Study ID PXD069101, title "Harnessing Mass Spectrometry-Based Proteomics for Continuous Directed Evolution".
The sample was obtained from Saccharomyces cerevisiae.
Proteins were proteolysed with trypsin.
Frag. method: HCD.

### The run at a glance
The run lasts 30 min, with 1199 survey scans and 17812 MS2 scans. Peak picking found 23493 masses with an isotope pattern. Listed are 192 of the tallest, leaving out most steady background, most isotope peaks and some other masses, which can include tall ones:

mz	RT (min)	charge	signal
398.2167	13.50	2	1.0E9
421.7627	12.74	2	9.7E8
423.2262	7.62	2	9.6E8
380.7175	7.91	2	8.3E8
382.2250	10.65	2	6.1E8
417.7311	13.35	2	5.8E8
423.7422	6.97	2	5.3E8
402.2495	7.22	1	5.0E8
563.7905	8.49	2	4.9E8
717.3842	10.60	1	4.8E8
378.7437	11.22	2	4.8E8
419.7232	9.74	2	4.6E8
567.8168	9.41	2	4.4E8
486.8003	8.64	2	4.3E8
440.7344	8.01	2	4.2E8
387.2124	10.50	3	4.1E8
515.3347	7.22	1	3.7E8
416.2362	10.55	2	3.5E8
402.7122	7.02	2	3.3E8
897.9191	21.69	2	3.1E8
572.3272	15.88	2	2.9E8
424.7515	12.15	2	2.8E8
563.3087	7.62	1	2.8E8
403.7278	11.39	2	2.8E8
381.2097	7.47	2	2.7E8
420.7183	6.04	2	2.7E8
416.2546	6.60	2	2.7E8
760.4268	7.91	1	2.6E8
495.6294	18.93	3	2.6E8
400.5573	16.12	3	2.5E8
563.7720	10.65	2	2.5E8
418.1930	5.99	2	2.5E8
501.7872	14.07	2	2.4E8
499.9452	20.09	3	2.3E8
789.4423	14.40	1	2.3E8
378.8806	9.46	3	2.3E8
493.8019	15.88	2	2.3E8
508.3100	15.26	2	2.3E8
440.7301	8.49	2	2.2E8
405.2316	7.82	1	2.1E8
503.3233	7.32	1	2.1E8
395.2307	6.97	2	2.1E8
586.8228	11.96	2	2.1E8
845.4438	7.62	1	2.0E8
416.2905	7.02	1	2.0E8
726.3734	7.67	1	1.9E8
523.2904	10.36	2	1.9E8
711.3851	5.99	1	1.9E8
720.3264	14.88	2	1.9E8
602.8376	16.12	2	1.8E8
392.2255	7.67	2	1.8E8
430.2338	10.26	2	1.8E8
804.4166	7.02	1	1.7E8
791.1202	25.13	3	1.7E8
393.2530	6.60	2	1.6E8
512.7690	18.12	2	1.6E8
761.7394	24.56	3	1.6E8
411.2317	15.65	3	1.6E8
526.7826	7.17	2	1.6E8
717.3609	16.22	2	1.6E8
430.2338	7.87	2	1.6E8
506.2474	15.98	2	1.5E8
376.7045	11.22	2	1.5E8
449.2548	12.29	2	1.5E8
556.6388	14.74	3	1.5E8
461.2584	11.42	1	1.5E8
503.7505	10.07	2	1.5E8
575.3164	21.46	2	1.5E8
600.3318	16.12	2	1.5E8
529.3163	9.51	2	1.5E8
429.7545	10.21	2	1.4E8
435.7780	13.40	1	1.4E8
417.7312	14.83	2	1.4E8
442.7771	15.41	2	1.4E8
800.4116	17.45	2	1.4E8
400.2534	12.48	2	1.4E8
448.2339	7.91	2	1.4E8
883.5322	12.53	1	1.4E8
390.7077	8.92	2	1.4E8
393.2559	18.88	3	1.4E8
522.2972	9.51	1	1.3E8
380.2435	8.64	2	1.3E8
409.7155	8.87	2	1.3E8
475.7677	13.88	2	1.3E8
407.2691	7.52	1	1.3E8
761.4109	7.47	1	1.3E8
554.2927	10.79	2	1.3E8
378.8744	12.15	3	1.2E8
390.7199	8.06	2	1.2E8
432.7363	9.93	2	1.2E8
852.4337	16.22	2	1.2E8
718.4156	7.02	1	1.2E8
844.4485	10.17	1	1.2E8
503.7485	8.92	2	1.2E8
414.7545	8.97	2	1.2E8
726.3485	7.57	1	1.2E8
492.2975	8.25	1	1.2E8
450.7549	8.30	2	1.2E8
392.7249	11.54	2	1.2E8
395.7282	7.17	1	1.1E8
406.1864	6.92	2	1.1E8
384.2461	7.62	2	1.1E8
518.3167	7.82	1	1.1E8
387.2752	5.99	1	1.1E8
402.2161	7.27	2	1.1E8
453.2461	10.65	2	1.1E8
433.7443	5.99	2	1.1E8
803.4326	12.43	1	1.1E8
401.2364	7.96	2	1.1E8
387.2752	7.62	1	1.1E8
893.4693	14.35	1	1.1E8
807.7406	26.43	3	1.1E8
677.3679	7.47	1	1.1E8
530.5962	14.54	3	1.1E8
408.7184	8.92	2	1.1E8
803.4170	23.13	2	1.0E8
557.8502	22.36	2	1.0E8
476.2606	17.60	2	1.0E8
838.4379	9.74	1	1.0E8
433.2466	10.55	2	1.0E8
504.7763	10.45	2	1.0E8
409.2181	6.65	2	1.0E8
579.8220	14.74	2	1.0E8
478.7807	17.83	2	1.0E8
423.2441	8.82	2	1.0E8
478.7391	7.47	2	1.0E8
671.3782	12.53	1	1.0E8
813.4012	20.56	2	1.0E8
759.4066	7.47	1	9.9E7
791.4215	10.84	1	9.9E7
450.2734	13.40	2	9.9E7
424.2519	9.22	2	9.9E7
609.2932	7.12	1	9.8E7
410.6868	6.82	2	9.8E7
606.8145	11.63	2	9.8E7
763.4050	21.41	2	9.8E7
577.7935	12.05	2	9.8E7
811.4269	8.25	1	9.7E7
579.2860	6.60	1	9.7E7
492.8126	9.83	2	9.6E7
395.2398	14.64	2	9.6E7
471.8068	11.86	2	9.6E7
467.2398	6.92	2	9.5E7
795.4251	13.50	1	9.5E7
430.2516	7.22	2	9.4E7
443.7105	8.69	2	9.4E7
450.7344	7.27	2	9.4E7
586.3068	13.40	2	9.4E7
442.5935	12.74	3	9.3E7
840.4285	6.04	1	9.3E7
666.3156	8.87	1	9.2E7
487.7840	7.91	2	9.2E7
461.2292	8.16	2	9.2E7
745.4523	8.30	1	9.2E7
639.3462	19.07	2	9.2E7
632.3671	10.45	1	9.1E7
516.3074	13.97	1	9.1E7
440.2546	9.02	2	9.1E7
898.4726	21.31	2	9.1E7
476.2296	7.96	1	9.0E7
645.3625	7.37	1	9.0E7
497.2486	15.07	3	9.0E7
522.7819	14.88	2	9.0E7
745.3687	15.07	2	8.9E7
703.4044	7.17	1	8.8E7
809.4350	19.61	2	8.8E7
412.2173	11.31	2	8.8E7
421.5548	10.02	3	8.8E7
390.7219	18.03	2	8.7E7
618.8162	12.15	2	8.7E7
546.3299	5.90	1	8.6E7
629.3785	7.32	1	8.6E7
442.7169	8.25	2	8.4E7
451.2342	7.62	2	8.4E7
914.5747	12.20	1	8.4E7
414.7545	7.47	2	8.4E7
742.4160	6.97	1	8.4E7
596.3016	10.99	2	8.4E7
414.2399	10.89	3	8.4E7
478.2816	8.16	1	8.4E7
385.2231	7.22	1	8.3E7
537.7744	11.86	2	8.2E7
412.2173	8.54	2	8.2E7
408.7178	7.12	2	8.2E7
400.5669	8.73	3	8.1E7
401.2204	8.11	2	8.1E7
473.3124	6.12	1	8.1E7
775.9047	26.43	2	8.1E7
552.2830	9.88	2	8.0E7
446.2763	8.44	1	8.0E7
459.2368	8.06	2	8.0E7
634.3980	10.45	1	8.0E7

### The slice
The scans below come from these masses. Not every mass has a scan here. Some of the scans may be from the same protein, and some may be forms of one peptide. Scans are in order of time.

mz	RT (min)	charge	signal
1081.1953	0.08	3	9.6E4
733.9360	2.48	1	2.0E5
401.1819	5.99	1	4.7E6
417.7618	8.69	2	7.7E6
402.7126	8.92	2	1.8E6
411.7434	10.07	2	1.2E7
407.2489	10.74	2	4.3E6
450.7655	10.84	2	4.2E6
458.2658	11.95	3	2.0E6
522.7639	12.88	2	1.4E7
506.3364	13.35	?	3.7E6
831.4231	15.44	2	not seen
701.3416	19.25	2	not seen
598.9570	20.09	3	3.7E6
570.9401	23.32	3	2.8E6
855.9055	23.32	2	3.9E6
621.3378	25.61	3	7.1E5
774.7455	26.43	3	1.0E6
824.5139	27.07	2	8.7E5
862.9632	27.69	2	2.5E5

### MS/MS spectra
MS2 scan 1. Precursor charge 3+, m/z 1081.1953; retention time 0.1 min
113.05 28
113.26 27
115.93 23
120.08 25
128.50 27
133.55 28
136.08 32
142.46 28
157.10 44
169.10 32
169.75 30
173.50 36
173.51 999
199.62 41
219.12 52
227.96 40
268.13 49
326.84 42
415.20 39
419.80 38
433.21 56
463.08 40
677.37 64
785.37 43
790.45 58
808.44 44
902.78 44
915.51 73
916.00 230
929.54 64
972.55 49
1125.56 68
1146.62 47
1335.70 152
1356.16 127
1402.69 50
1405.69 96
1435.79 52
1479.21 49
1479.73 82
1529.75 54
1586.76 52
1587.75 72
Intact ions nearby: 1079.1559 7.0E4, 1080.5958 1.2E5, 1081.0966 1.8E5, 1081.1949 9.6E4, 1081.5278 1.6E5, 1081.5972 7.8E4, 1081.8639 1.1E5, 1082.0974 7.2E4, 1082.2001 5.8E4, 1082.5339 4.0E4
First choice: SPTFVGDLTMAHEGIVGGAEFGYDISAGSISR
How sure: 0.60
Other contenders: none of these (prob. 0.40)
Ion assignments:
- imm(F), 120.08
- imm(Y), 136.08
- a2, 157.10
- b3-H2O, 268.13
- b4-H2O, 415.20
- b4, 433.21
- y7, 677.37
- y16-NH3 2+, 785.37
- y8, 790.45
- y11, 1125.56
- y15, 1529.75
- y16, 1586.76

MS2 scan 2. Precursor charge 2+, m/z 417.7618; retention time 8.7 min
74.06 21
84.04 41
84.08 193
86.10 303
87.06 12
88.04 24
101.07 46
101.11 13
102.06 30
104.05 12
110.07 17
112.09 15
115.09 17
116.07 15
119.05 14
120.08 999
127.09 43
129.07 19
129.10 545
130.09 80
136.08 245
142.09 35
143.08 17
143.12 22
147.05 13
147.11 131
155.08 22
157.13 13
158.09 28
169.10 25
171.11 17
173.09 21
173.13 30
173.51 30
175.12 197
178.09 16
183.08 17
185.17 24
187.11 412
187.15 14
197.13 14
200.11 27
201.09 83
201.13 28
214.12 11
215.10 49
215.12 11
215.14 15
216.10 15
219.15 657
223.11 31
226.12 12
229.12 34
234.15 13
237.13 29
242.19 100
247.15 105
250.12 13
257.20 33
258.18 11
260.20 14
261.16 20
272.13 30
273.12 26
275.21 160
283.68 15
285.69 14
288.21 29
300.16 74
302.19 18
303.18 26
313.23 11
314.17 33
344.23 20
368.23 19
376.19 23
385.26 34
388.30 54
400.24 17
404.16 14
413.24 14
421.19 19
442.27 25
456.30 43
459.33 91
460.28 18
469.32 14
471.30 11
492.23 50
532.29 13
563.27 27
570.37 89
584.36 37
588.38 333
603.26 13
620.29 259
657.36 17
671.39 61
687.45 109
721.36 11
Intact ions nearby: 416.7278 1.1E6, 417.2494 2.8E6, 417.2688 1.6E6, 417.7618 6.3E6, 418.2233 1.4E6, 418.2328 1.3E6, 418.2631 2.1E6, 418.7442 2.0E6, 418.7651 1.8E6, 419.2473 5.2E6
First choice: FVEALKK
How sure: 0.99
Ion assignments:
- imm(E-H2O), 84.04
- imm(K-NH3), 84.08
- imm(L/I), 86.10
- imm(K), 101.11
- imm(E), 102.06
- imm(F), 120.08
- y1-H2O, 129.10
- y1-NH3, 130.09
- y1, 147.11
- internal EA-CO, 173.09
- internal EA-H2O, 183.08
- internal EA, 201.09
- internal VE-CO, 201.13
- a2, 219.15
- internal VE, 229.12
- internal LK, 242.19
- b2, 247.15
- y2-H2O, 257.20
- y2-NH3, 258.18
- y2, 275.21
- y5-H2O 2+, 285.69
- internal VEA, 300.16
- internal ALK, 313.23
- internal EAL, 314.17
- y6 2+, 344.23
- b3, 376.19
- y3, 388.30
- internal VEAL, 413.24
- internal EALK, 442.27
- y4, 459.33
- y5-H2O, 570.37
- y5, 588.38
- y6, 687.45
Another precursor seems to contribute: DVGAAMDR (2+, m/z 417.70): y1 175.12, b2 215.10, b3 272.13, y3 421.19, y4 492.23, y5 563.27, y6 620.29

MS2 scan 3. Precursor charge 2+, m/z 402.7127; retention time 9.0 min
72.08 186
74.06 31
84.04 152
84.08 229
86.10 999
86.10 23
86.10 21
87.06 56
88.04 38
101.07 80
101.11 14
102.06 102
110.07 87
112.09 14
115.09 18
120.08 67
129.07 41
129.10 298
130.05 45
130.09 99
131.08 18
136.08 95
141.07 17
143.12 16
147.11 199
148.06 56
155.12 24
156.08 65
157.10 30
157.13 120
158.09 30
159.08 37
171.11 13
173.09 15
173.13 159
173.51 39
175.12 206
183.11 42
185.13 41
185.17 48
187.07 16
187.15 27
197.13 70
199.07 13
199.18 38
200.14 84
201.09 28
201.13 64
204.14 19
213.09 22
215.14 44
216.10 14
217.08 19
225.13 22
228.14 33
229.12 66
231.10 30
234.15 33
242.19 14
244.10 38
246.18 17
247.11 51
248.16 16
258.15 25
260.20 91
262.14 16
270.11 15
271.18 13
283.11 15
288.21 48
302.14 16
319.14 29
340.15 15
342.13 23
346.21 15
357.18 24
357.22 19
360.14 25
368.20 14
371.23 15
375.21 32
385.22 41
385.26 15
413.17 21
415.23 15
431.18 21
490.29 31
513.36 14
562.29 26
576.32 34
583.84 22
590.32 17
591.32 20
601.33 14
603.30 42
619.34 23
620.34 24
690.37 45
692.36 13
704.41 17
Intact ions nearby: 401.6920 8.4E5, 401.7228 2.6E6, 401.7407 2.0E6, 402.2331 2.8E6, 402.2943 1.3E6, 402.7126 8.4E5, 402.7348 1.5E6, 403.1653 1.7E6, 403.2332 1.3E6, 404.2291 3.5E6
First choice: ELDTAQK
How sure: 0.85
Other contenders: none of these (prob. 0.15)
Ion assignments:
- imm(T), 74.06
- imm(E-H2O), 84.04
- imm(K-NH3), 84.08
- imm(L/I), 86.10
- imm(D), 88.04
- imm(Q), 101.07
- imm(K), 101.11
- a1, 102.06
- y1-H2O, 129.10
- y1-NH3, 130.09
- y1, 147.11
- a2, 215.14
- b2-H2O, 225.13
- y2-NH3, 258.15
- b3-H2O, 340.15
- y3, 346.21
- y5, 562.29

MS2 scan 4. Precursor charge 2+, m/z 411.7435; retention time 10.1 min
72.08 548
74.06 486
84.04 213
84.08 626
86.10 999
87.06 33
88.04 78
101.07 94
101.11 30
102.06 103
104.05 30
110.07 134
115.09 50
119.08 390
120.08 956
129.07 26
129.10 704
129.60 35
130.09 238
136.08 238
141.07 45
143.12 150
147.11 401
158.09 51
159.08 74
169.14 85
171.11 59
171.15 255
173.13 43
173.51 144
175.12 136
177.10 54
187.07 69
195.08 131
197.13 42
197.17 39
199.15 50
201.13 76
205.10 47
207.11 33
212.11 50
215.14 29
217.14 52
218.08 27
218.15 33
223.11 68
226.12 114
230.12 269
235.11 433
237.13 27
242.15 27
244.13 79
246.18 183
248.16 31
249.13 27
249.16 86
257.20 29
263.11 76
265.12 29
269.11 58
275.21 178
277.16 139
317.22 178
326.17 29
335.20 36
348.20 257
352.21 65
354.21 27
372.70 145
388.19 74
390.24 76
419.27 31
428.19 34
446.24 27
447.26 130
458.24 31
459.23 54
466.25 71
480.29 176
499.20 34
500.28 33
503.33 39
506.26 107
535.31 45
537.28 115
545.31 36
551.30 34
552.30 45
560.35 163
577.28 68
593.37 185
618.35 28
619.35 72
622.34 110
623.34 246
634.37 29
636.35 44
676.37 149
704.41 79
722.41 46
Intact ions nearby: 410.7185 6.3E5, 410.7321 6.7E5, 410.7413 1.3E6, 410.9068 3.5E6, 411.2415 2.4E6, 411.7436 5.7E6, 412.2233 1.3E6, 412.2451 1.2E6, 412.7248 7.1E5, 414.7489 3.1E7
First choice: TQIYAVK
How sure: 0.99
Ion assignments:
- imm(V), 72.08
- a1, 74.06
- imm(Q-NH3), 84.04
- imm(K-NH3), 84.08
- imm(L/I), 86.10
- imm(Q), 101.07
- imm(K), 101.11
- y1-H2O, 129.10
- y1-NH3, 130.09
- imm(Y), 136.08
- y1, 147.11
- b2-H2O, 212.11
- b2, 230.12
- y2, 246.18
- y3, 317.22
- b3-NH3, 326.17
- internal IYA, 348.20
- internal IYAV, 447.26
- y4, 480.29
- b4, 506.26
- y5, 593.37
- b6, 676.37
- y6-NH3, 704.41

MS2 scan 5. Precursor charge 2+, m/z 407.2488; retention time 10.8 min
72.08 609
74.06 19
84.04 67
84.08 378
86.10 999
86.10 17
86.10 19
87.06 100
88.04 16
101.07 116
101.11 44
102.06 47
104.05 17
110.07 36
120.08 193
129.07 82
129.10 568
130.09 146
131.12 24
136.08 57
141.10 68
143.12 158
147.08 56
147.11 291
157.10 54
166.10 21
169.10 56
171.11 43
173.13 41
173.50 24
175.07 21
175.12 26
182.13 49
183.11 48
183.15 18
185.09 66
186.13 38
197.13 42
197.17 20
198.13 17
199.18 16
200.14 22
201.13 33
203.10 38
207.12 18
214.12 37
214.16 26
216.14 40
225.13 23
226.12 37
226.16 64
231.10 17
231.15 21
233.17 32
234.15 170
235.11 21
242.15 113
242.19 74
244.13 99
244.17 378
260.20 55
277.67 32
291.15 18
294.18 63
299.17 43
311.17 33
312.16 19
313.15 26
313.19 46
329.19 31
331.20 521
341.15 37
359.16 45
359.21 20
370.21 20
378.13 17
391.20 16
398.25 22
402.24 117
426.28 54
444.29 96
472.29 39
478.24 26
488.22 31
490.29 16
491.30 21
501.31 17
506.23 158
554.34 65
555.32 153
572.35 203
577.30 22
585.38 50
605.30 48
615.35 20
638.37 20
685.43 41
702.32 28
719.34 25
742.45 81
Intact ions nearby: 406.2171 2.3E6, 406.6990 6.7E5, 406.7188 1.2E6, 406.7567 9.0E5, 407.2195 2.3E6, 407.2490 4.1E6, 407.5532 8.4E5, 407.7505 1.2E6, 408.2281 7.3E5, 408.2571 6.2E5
First choice: AGIQLSPK
How sure: 0.99
Ion assignments:
- imm(Q-NH3), 84.04
- imm(K-NH3), 84.08
- imm(L/I), 86.10
- a2, 101.07
- imm(K), 101.11
- b2, 129.07
- y1-H2O, 129.10
- y1-NH3, 130.09
- internal GI-CO, 143.12
- y1, 147.11
- internal SP-CO, 157.10
- internal GI, 171.11
- internal LS-CO, 173.13
- internal LS-H2O, 183.11
- internal SP, 185.09
- internal LS, 201.13
- a3, 214.16
- y2-H2O, 226.16
- b3, 242.15
- y2, 244.17
- y5-H2O 2+, 277.67
- internal GIQ, 299.17
- internal QLS-H2O, 311.17
- y3-H2O, 313.19
- internal QLS, 329.19
- y3, 331.20
- b4, 370.21
- y4-H2O, 426.28
- y4, 444.29
- y5-H2O, 554.34
- y5-NH3, 555.32
- y5, 572.35
- y6, 685.43
- y7, 742.45

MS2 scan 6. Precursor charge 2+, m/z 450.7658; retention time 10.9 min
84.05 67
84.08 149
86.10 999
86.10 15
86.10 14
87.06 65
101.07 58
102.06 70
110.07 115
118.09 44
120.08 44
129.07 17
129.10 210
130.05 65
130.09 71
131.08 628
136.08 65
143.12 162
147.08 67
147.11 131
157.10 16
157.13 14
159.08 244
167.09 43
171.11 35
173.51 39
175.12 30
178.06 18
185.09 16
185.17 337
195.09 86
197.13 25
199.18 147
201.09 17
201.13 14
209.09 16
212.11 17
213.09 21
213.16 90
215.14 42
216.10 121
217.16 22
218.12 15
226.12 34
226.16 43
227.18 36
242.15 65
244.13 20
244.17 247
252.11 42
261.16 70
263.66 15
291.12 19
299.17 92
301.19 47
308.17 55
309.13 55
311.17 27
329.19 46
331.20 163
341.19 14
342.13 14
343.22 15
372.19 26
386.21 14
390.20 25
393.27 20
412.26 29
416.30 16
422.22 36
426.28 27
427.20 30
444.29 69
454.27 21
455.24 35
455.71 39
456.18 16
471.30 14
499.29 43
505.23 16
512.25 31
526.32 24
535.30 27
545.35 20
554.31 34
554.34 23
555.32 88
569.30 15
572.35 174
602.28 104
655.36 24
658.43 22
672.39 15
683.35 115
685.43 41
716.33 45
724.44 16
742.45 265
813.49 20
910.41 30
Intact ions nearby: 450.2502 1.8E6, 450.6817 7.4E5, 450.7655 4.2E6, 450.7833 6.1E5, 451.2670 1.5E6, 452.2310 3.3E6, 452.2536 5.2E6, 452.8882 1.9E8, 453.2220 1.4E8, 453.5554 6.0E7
Compared with scan 5, the neutral mass is about 87.03 Da heavier. Recurring here: scan 5's y1, y2, y3, y4, y5, y6 and y7. Shifted by that mass: that scan's b2 to 216.10 (b3 here), b3 to 329.19 (b4 here).
First choice: SAGIQLSPK
How sure: 0.99
Ion assignments:
- imm(Q-NH3), 84.05
- imm(K-NH3), 84.08
- imm(L/I), 86.10
- imm(Q), 101.07
- internal AG, 129.07
- y1-H2O, 129.10
- y1-NH3, 130.09
- a2, 131.08
- internal GI-CO, 143.12
- y1, 147.11
- internal SP-CO, 157.10
- b2, 159.08
- internal GI, 171.11
- internal SP, 185.09
- internal LS, 201.13
- b3, 216.10
- y2-H2O, 226.16
- internal IQ, 242.15
- y2, 244.17
- internal GIQ, 299.17
- a4, 301.19
- b4-H2O, 311.17
- b4, 329.19
- y3, 331.20
- y6 2+, 343.22
- internal GIQL, 412.26
- y4-H2O, 426.28
- y4, 444.29
- y5-H2O, 554.34
- y5-NH3, 555.32
- y5, 572.35
- y6, 685.43
- y7-H2O, 724.44
- y7, 742.45
- y8, 813.49

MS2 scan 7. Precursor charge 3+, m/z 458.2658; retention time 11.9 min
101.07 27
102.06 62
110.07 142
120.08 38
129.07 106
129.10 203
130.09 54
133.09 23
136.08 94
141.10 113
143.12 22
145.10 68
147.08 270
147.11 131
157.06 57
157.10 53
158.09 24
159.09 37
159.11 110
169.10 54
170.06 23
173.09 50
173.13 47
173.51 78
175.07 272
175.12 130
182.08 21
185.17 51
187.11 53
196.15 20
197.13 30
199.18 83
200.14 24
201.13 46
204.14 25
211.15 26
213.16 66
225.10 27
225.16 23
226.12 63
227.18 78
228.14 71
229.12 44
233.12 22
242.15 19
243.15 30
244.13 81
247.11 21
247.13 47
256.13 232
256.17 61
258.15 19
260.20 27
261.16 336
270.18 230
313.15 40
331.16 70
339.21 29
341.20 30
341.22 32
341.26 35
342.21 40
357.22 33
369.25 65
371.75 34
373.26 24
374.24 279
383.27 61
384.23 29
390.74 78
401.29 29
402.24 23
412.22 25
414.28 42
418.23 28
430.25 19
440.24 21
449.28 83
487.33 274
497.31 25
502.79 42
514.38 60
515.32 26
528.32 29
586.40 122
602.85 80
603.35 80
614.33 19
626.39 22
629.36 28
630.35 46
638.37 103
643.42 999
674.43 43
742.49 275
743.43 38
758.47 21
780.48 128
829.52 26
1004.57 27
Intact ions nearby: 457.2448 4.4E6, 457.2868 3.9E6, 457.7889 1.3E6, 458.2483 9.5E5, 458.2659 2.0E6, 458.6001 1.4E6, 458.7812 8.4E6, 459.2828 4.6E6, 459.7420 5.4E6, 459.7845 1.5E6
First choice: PASLSHHEILLR
How sure: 0.99
Ion assignments:
- imm(E), 102.06
- imm(H), 110.07
- a2, 141.10
- y1-NH3, 158.09
- b2, 169.10
- y1, 175.12
- a3, 228.14
- b3, 256.13
- y6 2+, 390.74
- y3, 401.29
- y8 2+, 502.79
- y4, 514.38
- y10 2+, 602.85
- y10 2+ isotope, 603.35
- y5-NH3, 626.39
- y11-H2O 2+, 629.36
- y11 2+, 638.37
- y5, 643.42
- y6, 780.48
- y8, 1004.57

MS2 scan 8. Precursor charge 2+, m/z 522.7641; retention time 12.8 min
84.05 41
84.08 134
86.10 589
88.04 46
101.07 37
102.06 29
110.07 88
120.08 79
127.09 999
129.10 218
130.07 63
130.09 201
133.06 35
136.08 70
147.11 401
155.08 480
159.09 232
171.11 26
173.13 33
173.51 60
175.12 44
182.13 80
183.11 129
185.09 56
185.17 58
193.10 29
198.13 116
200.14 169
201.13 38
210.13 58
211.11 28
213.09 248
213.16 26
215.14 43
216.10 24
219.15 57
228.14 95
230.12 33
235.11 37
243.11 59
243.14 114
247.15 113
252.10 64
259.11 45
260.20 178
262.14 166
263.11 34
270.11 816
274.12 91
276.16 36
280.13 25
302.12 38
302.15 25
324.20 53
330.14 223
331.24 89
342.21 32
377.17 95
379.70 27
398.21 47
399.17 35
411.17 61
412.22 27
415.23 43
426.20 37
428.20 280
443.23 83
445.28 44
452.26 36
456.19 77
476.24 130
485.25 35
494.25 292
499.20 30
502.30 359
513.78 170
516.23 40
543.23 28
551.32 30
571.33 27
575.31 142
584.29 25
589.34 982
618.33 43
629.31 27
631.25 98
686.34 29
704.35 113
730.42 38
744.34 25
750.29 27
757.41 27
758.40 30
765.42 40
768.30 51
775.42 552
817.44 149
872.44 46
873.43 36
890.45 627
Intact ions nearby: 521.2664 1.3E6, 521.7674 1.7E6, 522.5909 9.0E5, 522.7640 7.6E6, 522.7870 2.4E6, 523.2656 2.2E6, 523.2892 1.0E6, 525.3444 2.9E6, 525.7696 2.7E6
First choice: GPDWSGNAIK
How sure: 0.99
Ion assignments:
- imm(K-NH3), 84.08
- imm(L/I), 86.10
- imm(D), 88.04
- a2, 127.09
- y1-H2O, 129.10
- y1-NH3, 130.09
- y1, 147.11
- b2, 155.08
- imm(W), 159.09
- internal PD-CO, 185.09
- internal PD, 213.09
- internal GNA, 243.11
- b3-H2O, 252.10
- internal SGN, 259.11
- y2, 260.20
- b3, 270.11
- internal WS, 274.12
- internal DW, 302.12
- internal SGNA, 330.14
- y3, 331.24
- y7-NH3 2+, 379.70
- internal PDW, 399.17
- a4, 428.20
- y4, 445.28
- b4, 456.19
- y9-H2O 2+, 485.25
- y9 2+, 494.25
- y5, 502.30
- b5, 543.23
- y6-H2O, 571.33
- y6, 589.34
- y7-H2O, 757.41
- b8-NH3, 768.30
- y7, 775.42
- y8-H2O, 872.44
- y8-NH3, 873.43
- y8, 890.45

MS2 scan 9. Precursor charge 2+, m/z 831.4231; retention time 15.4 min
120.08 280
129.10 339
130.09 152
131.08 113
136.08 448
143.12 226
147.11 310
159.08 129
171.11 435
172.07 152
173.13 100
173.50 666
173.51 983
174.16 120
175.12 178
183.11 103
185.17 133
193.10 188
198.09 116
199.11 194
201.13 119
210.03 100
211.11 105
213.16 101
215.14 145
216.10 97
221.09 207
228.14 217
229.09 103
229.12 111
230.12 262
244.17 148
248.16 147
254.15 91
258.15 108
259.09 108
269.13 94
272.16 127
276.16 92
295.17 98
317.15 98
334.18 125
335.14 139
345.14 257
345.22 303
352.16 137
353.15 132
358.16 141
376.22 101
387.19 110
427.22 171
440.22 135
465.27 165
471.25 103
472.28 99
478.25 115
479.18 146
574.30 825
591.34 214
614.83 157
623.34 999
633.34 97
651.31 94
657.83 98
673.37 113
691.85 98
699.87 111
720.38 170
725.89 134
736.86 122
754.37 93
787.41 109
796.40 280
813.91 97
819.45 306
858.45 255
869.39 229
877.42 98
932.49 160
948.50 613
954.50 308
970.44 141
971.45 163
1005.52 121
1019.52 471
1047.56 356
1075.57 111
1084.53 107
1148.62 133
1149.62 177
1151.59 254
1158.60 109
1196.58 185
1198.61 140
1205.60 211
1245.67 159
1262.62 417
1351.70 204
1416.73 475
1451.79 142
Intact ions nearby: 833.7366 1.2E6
First choice: GLTQGWSNTNNLQTK
How sure: 0.99
Ion assignments:
- y1-H2O, 129.10
- y1-NH3, 130.09
- a2, 143.12
- y1, 147.11
- b2, 171.11
- a3, 244.17
- y2, 248.16
- b3-H2O, 254.15
- b3, 272.16
- y3, 376.22
- b5-NH3, 440.22
- y4-NH3, 472.28
- y8, 932.49
- y9, 1019.52
- y10, 1205.60
- y11, 1262.62

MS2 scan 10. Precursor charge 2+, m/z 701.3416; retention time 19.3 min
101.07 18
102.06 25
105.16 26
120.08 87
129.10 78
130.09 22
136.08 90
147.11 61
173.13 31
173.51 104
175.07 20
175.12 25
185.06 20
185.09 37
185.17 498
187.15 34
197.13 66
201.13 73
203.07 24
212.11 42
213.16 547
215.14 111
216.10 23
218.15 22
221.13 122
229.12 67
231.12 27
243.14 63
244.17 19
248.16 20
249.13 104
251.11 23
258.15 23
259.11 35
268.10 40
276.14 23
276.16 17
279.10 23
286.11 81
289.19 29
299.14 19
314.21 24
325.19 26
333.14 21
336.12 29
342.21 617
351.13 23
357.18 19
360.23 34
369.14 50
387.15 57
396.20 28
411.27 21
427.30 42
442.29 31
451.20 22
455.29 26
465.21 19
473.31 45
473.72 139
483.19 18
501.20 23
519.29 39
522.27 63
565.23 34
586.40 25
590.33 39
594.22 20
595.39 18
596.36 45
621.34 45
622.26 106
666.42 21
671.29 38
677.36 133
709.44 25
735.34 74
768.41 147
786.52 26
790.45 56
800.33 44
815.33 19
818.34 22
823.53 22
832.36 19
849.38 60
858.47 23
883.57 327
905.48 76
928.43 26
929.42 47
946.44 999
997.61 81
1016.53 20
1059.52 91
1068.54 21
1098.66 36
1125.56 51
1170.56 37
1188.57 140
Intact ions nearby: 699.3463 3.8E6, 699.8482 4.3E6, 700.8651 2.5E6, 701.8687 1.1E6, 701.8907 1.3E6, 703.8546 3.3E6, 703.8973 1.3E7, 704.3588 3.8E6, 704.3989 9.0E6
First choice: EFGYDISAGSISR
How sure: 0.90
Ion assignments:
- a1, 102.06
- imm(F), 120.08
- imm(Y), 136.08
- y1, 175.12
- a2, 249.13
- b2-H2O, 259.11
- y5, 519.29
- y6, 590.33
- b5-H2O, 594.22
- y7, 677.36
- y8, 790.45
- y9, 905.48
- y10, 1068.54
- y11, 1125.56

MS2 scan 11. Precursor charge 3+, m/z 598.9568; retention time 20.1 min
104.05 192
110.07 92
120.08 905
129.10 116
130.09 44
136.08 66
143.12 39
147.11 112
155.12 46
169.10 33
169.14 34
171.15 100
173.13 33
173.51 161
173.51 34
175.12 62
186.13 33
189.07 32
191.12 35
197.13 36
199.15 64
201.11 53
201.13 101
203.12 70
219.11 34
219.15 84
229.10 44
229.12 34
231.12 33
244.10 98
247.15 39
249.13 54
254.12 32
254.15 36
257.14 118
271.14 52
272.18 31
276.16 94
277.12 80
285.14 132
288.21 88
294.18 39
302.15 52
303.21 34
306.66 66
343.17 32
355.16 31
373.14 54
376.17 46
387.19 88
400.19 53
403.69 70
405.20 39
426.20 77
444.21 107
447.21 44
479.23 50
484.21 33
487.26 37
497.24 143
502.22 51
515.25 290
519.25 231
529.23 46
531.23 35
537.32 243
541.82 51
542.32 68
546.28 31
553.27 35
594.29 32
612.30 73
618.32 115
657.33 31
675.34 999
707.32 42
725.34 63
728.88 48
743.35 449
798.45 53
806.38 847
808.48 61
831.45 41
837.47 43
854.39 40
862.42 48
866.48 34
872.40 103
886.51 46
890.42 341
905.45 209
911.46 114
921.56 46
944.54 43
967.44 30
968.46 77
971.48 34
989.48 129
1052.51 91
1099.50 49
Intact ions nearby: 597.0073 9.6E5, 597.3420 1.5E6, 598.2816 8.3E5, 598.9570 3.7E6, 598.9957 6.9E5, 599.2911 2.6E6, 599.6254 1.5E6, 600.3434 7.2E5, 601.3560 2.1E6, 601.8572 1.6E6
First choice: APSSTAPMFVMGVNEEK
How sure: 0.99
Ion assignments:
- imm(M), 104.05
- imm(F), 120.08
- y1-H2O, 129.10
- y1-NH3, 130.09
- y1, 147.11
- b2, 169.10
- internal MG, 189.07
- internal PM-CO, 201.11
- internal VM-CO, 203.12
- internal FV-CO, 219.15
- internal PM, 229.10
- internal VM, 231.12
- internal NE, 244.10
- internal FV, 247.15
- internal GVN, 271.14
- y2, 276.16
- b4, 343.17
- internal NEE, 373.14
- internal PMF, 376.17
- y3-H2O, 387.19
- internal GVNE, 400.19
- y7 2+, 403.69
- y3, 405.20
- b5-H2O, 426.20
- b5, 444.21
- internal APMF, 447.21
- a6, 487.26
- b6-H2O, 497.24
- y4-NH3, 502.22
- b6, 515.25
- y4, 519.25
- b7-H2O, 594.29
- b7, 612.30
- y5, 618.32
- y6-H2O, 657.33
- y6, 675.34
- b8-H2O, 725.34
- b8, 743.35
- y7, 806.38
- y16 2+, 862.42
- b9-H2O, 872.40
- b9, 890.42
- y8, 905.45
- b10-H2O, 971.48
- b10, 989.48
- y9, 1052.51

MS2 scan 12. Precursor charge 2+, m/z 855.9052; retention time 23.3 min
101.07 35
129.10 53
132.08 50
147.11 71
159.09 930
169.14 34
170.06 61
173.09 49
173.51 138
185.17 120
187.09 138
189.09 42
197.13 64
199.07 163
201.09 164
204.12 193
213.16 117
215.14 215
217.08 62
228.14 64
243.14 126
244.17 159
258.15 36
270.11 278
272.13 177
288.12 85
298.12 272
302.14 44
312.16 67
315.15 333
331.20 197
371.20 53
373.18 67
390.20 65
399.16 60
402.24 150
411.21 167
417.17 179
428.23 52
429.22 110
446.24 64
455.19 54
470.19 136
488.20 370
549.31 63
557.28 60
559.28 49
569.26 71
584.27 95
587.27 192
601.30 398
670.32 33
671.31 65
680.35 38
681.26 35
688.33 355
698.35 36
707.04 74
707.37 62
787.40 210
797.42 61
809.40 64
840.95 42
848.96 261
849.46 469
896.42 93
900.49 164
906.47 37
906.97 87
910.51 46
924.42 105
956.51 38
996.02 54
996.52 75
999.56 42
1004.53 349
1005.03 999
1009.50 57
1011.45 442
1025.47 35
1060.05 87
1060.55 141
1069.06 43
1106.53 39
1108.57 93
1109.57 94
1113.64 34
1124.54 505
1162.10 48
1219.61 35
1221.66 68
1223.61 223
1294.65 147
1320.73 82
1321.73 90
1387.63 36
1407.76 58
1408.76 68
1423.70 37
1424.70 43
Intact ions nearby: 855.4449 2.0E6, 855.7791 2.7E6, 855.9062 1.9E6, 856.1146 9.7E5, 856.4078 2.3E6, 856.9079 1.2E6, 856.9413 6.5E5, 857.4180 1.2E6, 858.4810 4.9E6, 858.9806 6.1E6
First choice: DTAEAVISDEMFASPK
How sure: 0.99
Ion assignments:
- y1-H2O, 129.10
- y1, 147.11
- a2, 189.09
- b2-H2O, 199.07
- b2, 217.08
- y2, 244.17
- b3-H2O, 270.11
- internal AEA, 272.13
- b3, 288.12
- internal TAE, 302.14
- y3, 331.20
- internal AEAV, 371.20
- internal TAEA, 373.18
- b4-H2O, 399.16
- y4, 402.24
- b4, 417.17
- b5-H2O, 470.19
- b5, 488.20
- y5, 549.31
- a6, 559.28
- b6-H2O, 569.26
- b6, 587.27
- y6, 680.35
- y7, 809.40
- y8, 924.42
- y9, 1011.45
- y10-H2O, 1106.53
- y10, 1124.54
- y11, 1223.61
- y12, 1294.65
- y13, 1423.70
- y13 isotope, 1424.70

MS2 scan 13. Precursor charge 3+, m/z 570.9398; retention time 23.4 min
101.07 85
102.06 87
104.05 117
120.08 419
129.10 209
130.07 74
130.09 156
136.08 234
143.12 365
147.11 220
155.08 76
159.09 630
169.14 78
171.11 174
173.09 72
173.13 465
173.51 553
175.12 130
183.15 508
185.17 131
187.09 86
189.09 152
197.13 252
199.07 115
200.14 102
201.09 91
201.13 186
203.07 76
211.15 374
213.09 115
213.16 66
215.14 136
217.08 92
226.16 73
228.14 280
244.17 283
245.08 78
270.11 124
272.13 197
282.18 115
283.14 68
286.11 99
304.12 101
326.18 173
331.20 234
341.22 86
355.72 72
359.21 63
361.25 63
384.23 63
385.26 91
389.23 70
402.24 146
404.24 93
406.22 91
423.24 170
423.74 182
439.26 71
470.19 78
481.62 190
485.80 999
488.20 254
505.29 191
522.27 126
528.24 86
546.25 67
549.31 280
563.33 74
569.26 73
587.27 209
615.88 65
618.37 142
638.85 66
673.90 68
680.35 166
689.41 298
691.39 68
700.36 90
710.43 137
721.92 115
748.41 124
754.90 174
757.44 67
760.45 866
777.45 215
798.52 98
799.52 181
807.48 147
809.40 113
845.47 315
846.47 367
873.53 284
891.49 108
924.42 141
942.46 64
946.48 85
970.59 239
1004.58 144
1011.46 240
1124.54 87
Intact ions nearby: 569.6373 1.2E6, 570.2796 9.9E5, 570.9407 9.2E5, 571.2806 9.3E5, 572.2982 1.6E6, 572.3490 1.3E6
Same neutral mass as scan 12, in a different charge state and at about the same time. Recurring here: that scan's y3, y4, y5, y6, y7, y8, y9 and y10.
First choice: DTAEAVISDEMFASPK
How sure: 0.99
Ion assignments:
- imm(E), 102.06
- imm(M), 104.05
- imm(F), 120.08
- y1-H2O, 129.10
- y1-NH3, 130.09
- y1, 147.11
- a2, 189.09
- b2-H2O, 199.07
- b2, 217.08
- y2-H2O, 226.16
- y2, 244.17
- b3-H2O, 270.11
- internal AEA, 272.13
- y3, 331.20
- y4-H2O, 384.23
- y4, 402.24
- b5-H2O, 470.19
- b5, 488.20
- y5, 549.31
- b6-H2O, 569.26
- b6, 587.27
- y6, 680.35
- b7, 700.36
- y7, 809.40
- y8, 924.42
- y9, 1011.46
- y10, 1124.54
Another precursor seems to contribute: GIPLAAIVC[Carbamidomethyl]VK (2+, m/z 570.85): b2 171.11, y3 406.22, y4 505.29, y5 618.37, y6 689.41, y7 760.45, y8 873.53, y9 970.59

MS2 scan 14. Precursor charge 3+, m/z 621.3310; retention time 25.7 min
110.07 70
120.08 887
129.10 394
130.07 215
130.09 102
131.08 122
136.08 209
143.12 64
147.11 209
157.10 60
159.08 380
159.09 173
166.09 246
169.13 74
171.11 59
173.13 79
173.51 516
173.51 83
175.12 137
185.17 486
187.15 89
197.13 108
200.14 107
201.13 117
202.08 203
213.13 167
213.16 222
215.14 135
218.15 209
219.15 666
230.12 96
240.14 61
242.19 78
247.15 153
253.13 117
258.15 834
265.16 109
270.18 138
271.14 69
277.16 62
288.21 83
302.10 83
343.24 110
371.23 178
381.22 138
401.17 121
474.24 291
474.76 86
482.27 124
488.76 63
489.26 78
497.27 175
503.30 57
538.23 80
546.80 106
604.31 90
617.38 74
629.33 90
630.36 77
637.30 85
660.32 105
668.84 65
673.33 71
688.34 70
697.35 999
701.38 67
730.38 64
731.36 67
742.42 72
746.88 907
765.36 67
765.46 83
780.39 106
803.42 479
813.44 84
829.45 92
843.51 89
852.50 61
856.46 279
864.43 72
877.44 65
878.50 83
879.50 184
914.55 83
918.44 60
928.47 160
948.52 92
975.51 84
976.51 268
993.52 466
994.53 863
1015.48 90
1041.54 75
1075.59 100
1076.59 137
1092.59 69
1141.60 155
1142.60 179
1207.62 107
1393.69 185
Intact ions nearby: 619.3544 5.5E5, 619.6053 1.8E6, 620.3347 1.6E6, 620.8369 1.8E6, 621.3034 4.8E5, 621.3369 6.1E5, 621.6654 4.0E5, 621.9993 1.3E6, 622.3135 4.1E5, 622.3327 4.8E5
First choice: no peptide assigned

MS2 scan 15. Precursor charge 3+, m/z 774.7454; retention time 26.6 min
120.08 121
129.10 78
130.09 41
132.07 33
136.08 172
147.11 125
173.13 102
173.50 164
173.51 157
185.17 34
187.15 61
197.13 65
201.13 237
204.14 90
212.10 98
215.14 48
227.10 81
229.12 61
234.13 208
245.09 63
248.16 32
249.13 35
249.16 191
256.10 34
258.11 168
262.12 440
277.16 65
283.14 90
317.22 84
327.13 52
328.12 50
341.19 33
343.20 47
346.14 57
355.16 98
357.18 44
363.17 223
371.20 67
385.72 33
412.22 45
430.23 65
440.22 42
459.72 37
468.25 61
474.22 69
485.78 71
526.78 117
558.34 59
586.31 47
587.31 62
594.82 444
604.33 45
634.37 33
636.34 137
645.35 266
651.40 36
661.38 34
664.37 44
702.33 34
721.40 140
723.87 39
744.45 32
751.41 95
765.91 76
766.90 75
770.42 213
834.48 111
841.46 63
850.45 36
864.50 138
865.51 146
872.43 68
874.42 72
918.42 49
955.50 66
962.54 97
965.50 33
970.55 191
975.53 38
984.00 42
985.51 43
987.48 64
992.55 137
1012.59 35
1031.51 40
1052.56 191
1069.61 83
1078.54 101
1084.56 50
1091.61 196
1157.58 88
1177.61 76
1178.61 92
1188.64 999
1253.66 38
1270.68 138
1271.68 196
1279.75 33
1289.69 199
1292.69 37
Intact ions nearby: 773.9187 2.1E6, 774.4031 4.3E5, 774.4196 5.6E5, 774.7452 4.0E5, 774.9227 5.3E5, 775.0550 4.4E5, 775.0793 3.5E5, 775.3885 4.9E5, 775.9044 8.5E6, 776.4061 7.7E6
First choice: GWTSLHSFAIGLPNAPDLQAAR
How sure: 0.80
Other contenders: none of these (prob. 0.20)
Ion assignments:
- imm(F), 120.08
- y7 2+, 385.72
- y10 2+, 526.78
- y5, 558.34
- y7, 770.42
- y8, 841.46
- y9, 955.50
- b9, 987.48
- y10, 1052.56
- b11, 1157.58
- b12, 1270.68
- b12 isotope, 1271.68

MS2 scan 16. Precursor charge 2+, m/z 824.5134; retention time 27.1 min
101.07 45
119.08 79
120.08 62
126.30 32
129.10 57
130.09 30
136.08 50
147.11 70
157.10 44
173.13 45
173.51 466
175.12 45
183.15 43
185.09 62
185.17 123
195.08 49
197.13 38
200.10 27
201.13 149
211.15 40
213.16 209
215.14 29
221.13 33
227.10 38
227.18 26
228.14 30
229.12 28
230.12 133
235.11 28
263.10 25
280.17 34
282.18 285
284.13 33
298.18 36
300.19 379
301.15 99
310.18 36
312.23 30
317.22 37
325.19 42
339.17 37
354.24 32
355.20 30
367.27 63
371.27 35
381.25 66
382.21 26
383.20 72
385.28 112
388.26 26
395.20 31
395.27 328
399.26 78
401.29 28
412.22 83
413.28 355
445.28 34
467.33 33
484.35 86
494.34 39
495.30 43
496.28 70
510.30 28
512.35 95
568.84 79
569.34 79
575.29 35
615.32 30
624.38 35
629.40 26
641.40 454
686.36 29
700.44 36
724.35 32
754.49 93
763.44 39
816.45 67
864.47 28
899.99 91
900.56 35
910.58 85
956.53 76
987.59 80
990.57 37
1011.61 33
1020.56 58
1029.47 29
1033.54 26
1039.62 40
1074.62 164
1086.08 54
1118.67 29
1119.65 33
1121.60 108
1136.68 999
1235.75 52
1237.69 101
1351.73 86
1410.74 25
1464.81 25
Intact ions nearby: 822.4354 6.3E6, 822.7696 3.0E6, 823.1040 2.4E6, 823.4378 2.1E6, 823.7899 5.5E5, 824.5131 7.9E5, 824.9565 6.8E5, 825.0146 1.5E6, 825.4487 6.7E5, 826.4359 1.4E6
First choice: LVSLVPEGVIPVANLK
How sure: 0.99
Ion assignments:
- y1-H2O, 129.10
- y1-NH3, 130.09
- y1, 147.11
- internal GV, 157.10
- internal SL-CO, 173.13
- internal IP-CO, 183.15
- a2, 185.17
- internal VP, 197.13
- internal SL, 201.13
- internal IP, 211.15
- b2, 213.16
- internal PE, 227.10
- internal NL, 228.14
- b3-H2O, 282.18
- internal PEG, 284.13
- b3, 300.19
- internal IPVA, 381.25
- internal PVAN, 382.21
- internal VPEG, 383.20
- a4, 385.28
- b4-H2O, 395.27
- internal VSLV, 399.26
- b4, 413.28
- y4, 445.28
- a5, 484.35
- b5-H2O, 494.34
- internal PVANL, 495.30
- internal PEGVI, 496.28
- b5, 512.35
- y11 2+, 568.84
- y11 2+ isotope, 569.34
- y6-NH3, 624.38
- y6, 641.40
- y7, 754.49
- y9, 910.58
- y10, 1039.62
- y11-H2O, 1118.67
- y11-NH3, 1119.65
- y11, 1136.68
- y12, 1235.75

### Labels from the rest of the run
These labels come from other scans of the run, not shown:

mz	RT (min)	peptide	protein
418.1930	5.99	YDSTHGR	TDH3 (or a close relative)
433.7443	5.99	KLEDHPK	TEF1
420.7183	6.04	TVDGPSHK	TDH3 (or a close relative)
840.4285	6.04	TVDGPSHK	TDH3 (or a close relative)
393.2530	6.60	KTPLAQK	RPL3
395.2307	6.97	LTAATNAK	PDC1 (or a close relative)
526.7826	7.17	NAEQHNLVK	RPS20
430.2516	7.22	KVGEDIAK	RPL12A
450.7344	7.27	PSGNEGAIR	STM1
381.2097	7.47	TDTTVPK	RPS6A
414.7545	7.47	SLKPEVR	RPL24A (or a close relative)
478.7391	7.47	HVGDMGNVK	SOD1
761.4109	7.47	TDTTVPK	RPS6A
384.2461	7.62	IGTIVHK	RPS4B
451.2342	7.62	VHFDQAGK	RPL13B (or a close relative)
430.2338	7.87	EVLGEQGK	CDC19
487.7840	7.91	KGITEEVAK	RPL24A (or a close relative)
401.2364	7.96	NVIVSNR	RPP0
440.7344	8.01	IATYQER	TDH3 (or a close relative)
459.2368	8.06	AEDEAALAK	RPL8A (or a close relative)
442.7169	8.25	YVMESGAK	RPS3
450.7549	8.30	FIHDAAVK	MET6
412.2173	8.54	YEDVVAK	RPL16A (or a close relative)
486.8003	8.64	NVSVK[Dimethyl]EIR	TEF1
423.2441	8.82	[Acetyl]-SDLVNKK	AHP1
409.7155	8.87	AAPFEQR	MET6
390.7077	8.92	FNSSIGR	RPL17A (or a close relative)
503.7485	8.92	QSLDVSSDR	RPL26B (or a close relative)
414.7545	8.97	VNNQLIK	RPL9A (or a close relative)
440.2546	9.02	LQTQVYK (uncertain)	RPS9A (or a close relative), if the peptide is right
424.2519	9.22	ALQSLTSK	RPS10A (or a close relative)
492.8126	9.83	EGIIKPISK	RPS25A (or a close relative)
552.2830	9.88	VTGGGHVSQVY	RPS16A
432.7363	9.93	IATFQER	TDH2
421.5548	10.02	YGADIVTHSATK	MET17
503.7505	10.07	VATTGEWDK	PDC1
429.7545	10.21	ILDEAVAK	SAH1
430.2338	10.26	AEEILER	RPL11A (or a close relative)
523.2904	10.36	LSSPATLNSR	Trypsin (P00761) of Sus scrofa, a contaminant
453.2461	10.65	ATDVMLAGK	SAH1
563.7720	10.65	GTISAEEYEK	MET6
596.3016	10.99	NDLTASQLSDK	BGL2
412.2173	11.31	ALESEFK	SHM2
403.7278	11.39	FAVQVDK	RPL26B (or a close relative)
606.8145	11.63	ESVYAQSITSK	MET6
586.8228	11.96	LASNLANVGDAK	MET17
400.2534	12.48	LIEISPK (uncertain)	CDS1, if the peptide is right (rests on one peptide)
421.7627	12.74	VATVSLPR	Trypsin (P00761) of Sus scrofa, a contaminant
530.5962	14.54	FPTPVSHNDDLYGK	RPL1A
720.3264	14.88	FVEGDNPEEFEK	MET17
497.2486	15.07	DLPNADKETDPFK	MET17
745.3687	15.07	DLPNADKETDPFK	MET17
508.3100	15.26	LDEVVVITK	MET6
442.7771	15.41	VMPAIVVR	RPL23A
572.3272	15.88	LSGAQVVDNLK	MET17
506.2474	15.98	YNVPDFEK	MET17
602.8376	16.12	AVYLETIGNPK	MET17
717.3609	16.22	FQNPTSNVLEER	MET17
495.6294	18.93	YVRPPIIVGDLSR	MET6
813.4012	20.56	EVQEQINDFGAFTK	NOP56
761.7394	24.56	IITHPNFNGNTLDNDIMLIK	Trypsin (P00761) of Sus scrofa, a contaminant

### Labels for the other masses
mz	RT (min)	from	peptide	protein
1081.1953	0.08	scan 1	SPTFVGDLTMAHEGIVGGAEFGYDISAGSISR (uncertain)	POR1, if the peptide is right
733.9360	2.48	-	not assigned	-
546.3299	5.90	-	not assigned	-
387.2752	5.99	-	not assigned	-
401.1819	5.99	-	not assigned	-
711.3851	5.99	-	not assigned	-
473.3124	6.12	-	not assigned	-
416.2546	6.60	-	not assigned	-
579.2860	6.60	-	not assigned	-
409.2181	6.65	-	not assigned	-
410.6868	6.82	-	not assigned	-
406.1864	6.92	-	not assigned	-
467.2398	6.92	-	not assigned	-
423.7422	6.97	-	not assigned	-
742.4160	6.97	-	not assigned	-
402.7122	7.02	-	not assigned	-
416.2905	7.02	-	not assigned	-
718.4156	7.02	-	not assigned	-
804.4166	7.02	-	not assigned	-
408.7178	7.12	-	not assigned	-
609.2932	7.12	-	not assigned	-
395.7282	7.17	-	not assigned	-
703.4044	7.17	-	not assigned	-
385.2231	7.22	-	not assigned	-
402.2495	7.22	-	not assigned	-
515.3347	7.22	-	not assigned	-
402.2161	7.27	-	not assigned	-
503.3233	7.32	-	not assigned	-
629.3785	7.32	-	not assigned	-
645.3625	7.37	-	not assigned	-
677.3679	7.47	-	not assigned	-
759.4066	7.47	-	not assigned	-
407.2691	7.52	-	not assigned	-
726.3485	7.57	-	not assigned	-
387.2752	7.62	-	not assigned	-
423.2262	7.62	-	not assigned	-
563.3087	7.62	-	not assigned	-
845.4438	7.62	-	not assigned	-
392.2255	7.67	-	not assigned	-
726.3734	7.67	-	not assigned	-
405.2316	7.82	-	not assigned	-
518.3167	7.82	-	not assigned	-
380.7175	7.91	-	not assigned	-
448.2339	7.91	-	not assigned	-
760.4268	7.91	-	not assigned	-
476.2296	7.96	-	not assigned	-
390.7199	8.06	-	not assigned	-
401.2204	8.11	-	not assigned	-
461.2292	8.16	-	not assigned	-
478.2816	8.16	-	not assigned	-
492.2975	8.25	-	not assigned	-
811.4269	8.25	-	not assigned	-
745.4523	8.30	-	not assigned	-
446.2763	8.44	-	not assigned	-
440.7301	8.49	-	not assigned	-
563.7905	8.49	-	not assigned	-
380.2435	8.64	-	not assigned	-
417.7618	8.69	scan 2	FVEALKK	SEC53
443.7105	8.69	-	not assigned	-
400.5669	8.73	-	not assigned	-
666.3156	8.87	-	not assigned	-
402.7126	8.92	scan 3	ELDTAQK	TDH3 (or a close relative)
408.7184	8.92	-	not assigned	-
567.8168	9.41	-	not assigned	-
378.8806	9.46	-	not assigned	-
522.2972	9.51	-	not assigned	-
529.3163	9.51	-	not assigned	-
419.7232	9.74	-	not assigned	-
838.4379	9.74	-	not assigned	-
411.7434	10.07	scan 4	TQIYAVK	SNU13
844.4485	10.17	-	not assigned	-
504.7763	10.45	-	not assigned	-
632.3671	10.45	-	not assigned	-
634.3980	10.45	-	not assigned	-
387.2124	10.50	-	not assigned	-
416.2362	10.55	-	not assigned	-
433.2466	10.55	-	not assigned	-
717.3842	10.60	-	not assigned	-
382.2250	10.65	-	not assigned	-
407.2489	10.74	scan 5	AGIQLSPK	TDH3 (or a close relative)
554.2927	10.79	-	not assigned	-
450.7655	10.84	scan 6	SAGIQLSPK	TDH3 (or a close relative)
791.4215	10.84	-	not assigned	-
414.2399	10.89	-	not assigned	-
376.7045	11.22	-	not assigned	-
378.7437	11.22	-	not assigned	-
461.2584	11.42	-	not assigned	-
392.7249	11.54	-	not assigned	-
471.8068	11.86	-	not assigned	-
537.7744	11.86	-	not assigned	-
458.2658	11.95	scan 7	PASLSHHEILLR	SES1
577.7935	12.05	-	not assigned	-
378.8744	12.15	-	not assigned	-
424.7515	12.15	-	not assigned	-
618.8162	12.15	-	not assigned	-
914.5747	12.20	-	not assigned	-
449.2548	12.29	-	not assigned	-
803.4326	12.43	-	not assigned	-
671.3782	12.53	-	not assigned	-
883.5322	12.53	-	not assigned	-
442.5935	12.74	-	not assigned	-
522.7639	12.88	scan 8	GPDWSGNAIK	ASN1
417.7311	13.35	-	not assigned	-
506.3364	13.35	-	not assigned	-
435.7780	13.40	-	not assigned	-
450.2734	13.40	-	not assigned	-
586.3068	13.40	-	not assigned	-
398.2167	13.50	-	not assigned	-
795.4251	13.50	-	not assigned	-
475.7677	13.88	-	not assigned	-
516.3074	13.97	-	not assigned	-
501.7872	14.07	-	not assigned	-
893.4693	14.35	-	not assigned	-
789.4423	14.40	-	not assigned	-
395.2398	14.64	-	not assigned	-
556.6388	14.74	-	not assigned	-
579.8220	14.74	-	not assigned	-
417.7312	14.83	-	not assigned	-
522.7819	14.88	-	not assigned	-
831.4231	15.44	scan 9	GLTQGWSNTNNLQTK	POR1
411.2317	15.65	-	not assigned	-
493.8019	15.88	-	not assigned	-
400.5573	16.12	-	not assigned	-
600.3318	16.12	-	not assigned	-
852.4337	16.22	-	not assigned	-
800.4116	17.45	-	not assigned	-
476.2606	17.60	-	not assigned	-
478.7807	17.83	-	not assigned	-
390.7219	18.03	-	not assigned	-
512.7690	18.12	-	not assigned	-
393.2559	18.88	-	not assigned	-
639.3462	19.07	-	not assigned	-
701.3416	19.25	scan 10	EFGYDISAGSISR	POR1
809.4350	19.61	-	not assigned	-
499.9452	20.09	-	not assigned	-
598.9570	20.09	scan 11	APSSTAPMFVMGVNEEK	TDH3 (or a close relative)
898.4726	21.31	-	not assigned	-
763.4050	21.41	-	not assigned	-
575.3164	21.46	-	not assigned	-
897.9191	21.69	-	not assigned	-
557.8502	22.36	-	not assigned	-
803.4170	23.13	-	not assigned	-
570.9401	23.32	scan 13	DTAEAVISDEMFASPK	ASN1
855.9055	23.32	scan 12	DTAEAVISDEMFASPK	ASN1
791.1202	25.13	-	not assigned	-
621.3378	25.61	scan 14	not assigned	-
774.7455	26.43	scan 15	GWTSLHSFAIGLPNAPDLQAAR (uncertain)	ASN1, if the peptide is right
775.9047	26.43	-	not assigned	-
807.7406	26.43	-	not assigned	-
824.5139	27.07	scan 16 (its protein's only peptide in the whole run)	LVSLVPEGVIPVANLK	GET2 (rests on one peptide)
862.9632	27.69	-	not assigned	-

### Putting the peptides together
- Scans 3, 5, 6 and 11: 4 peptides of Glyceraldehyde-3-phosphate dehydrogenase 3 (TDH3, P00359). These scans cover residues 102-108, 121-137 and 296-304 of its 332 residues. Each could also come from a close relative.
- Scans 8, 12 and 13: 2 peptides of Asparagine synthetase [glutamine-hydrolyzing] 1 (ASN1, P49089). These scans cover residues 31-40 and 496-511 of its 572 residues. Scan 15 may belong here too.
- Scans 9 and 10: 2 peptides of Non-selective voltage-gated ion channel 1 (POR1, P04840). These scans cover residues 70-84 and 152-164 of its 283 residues. Scan 1 may belong here too.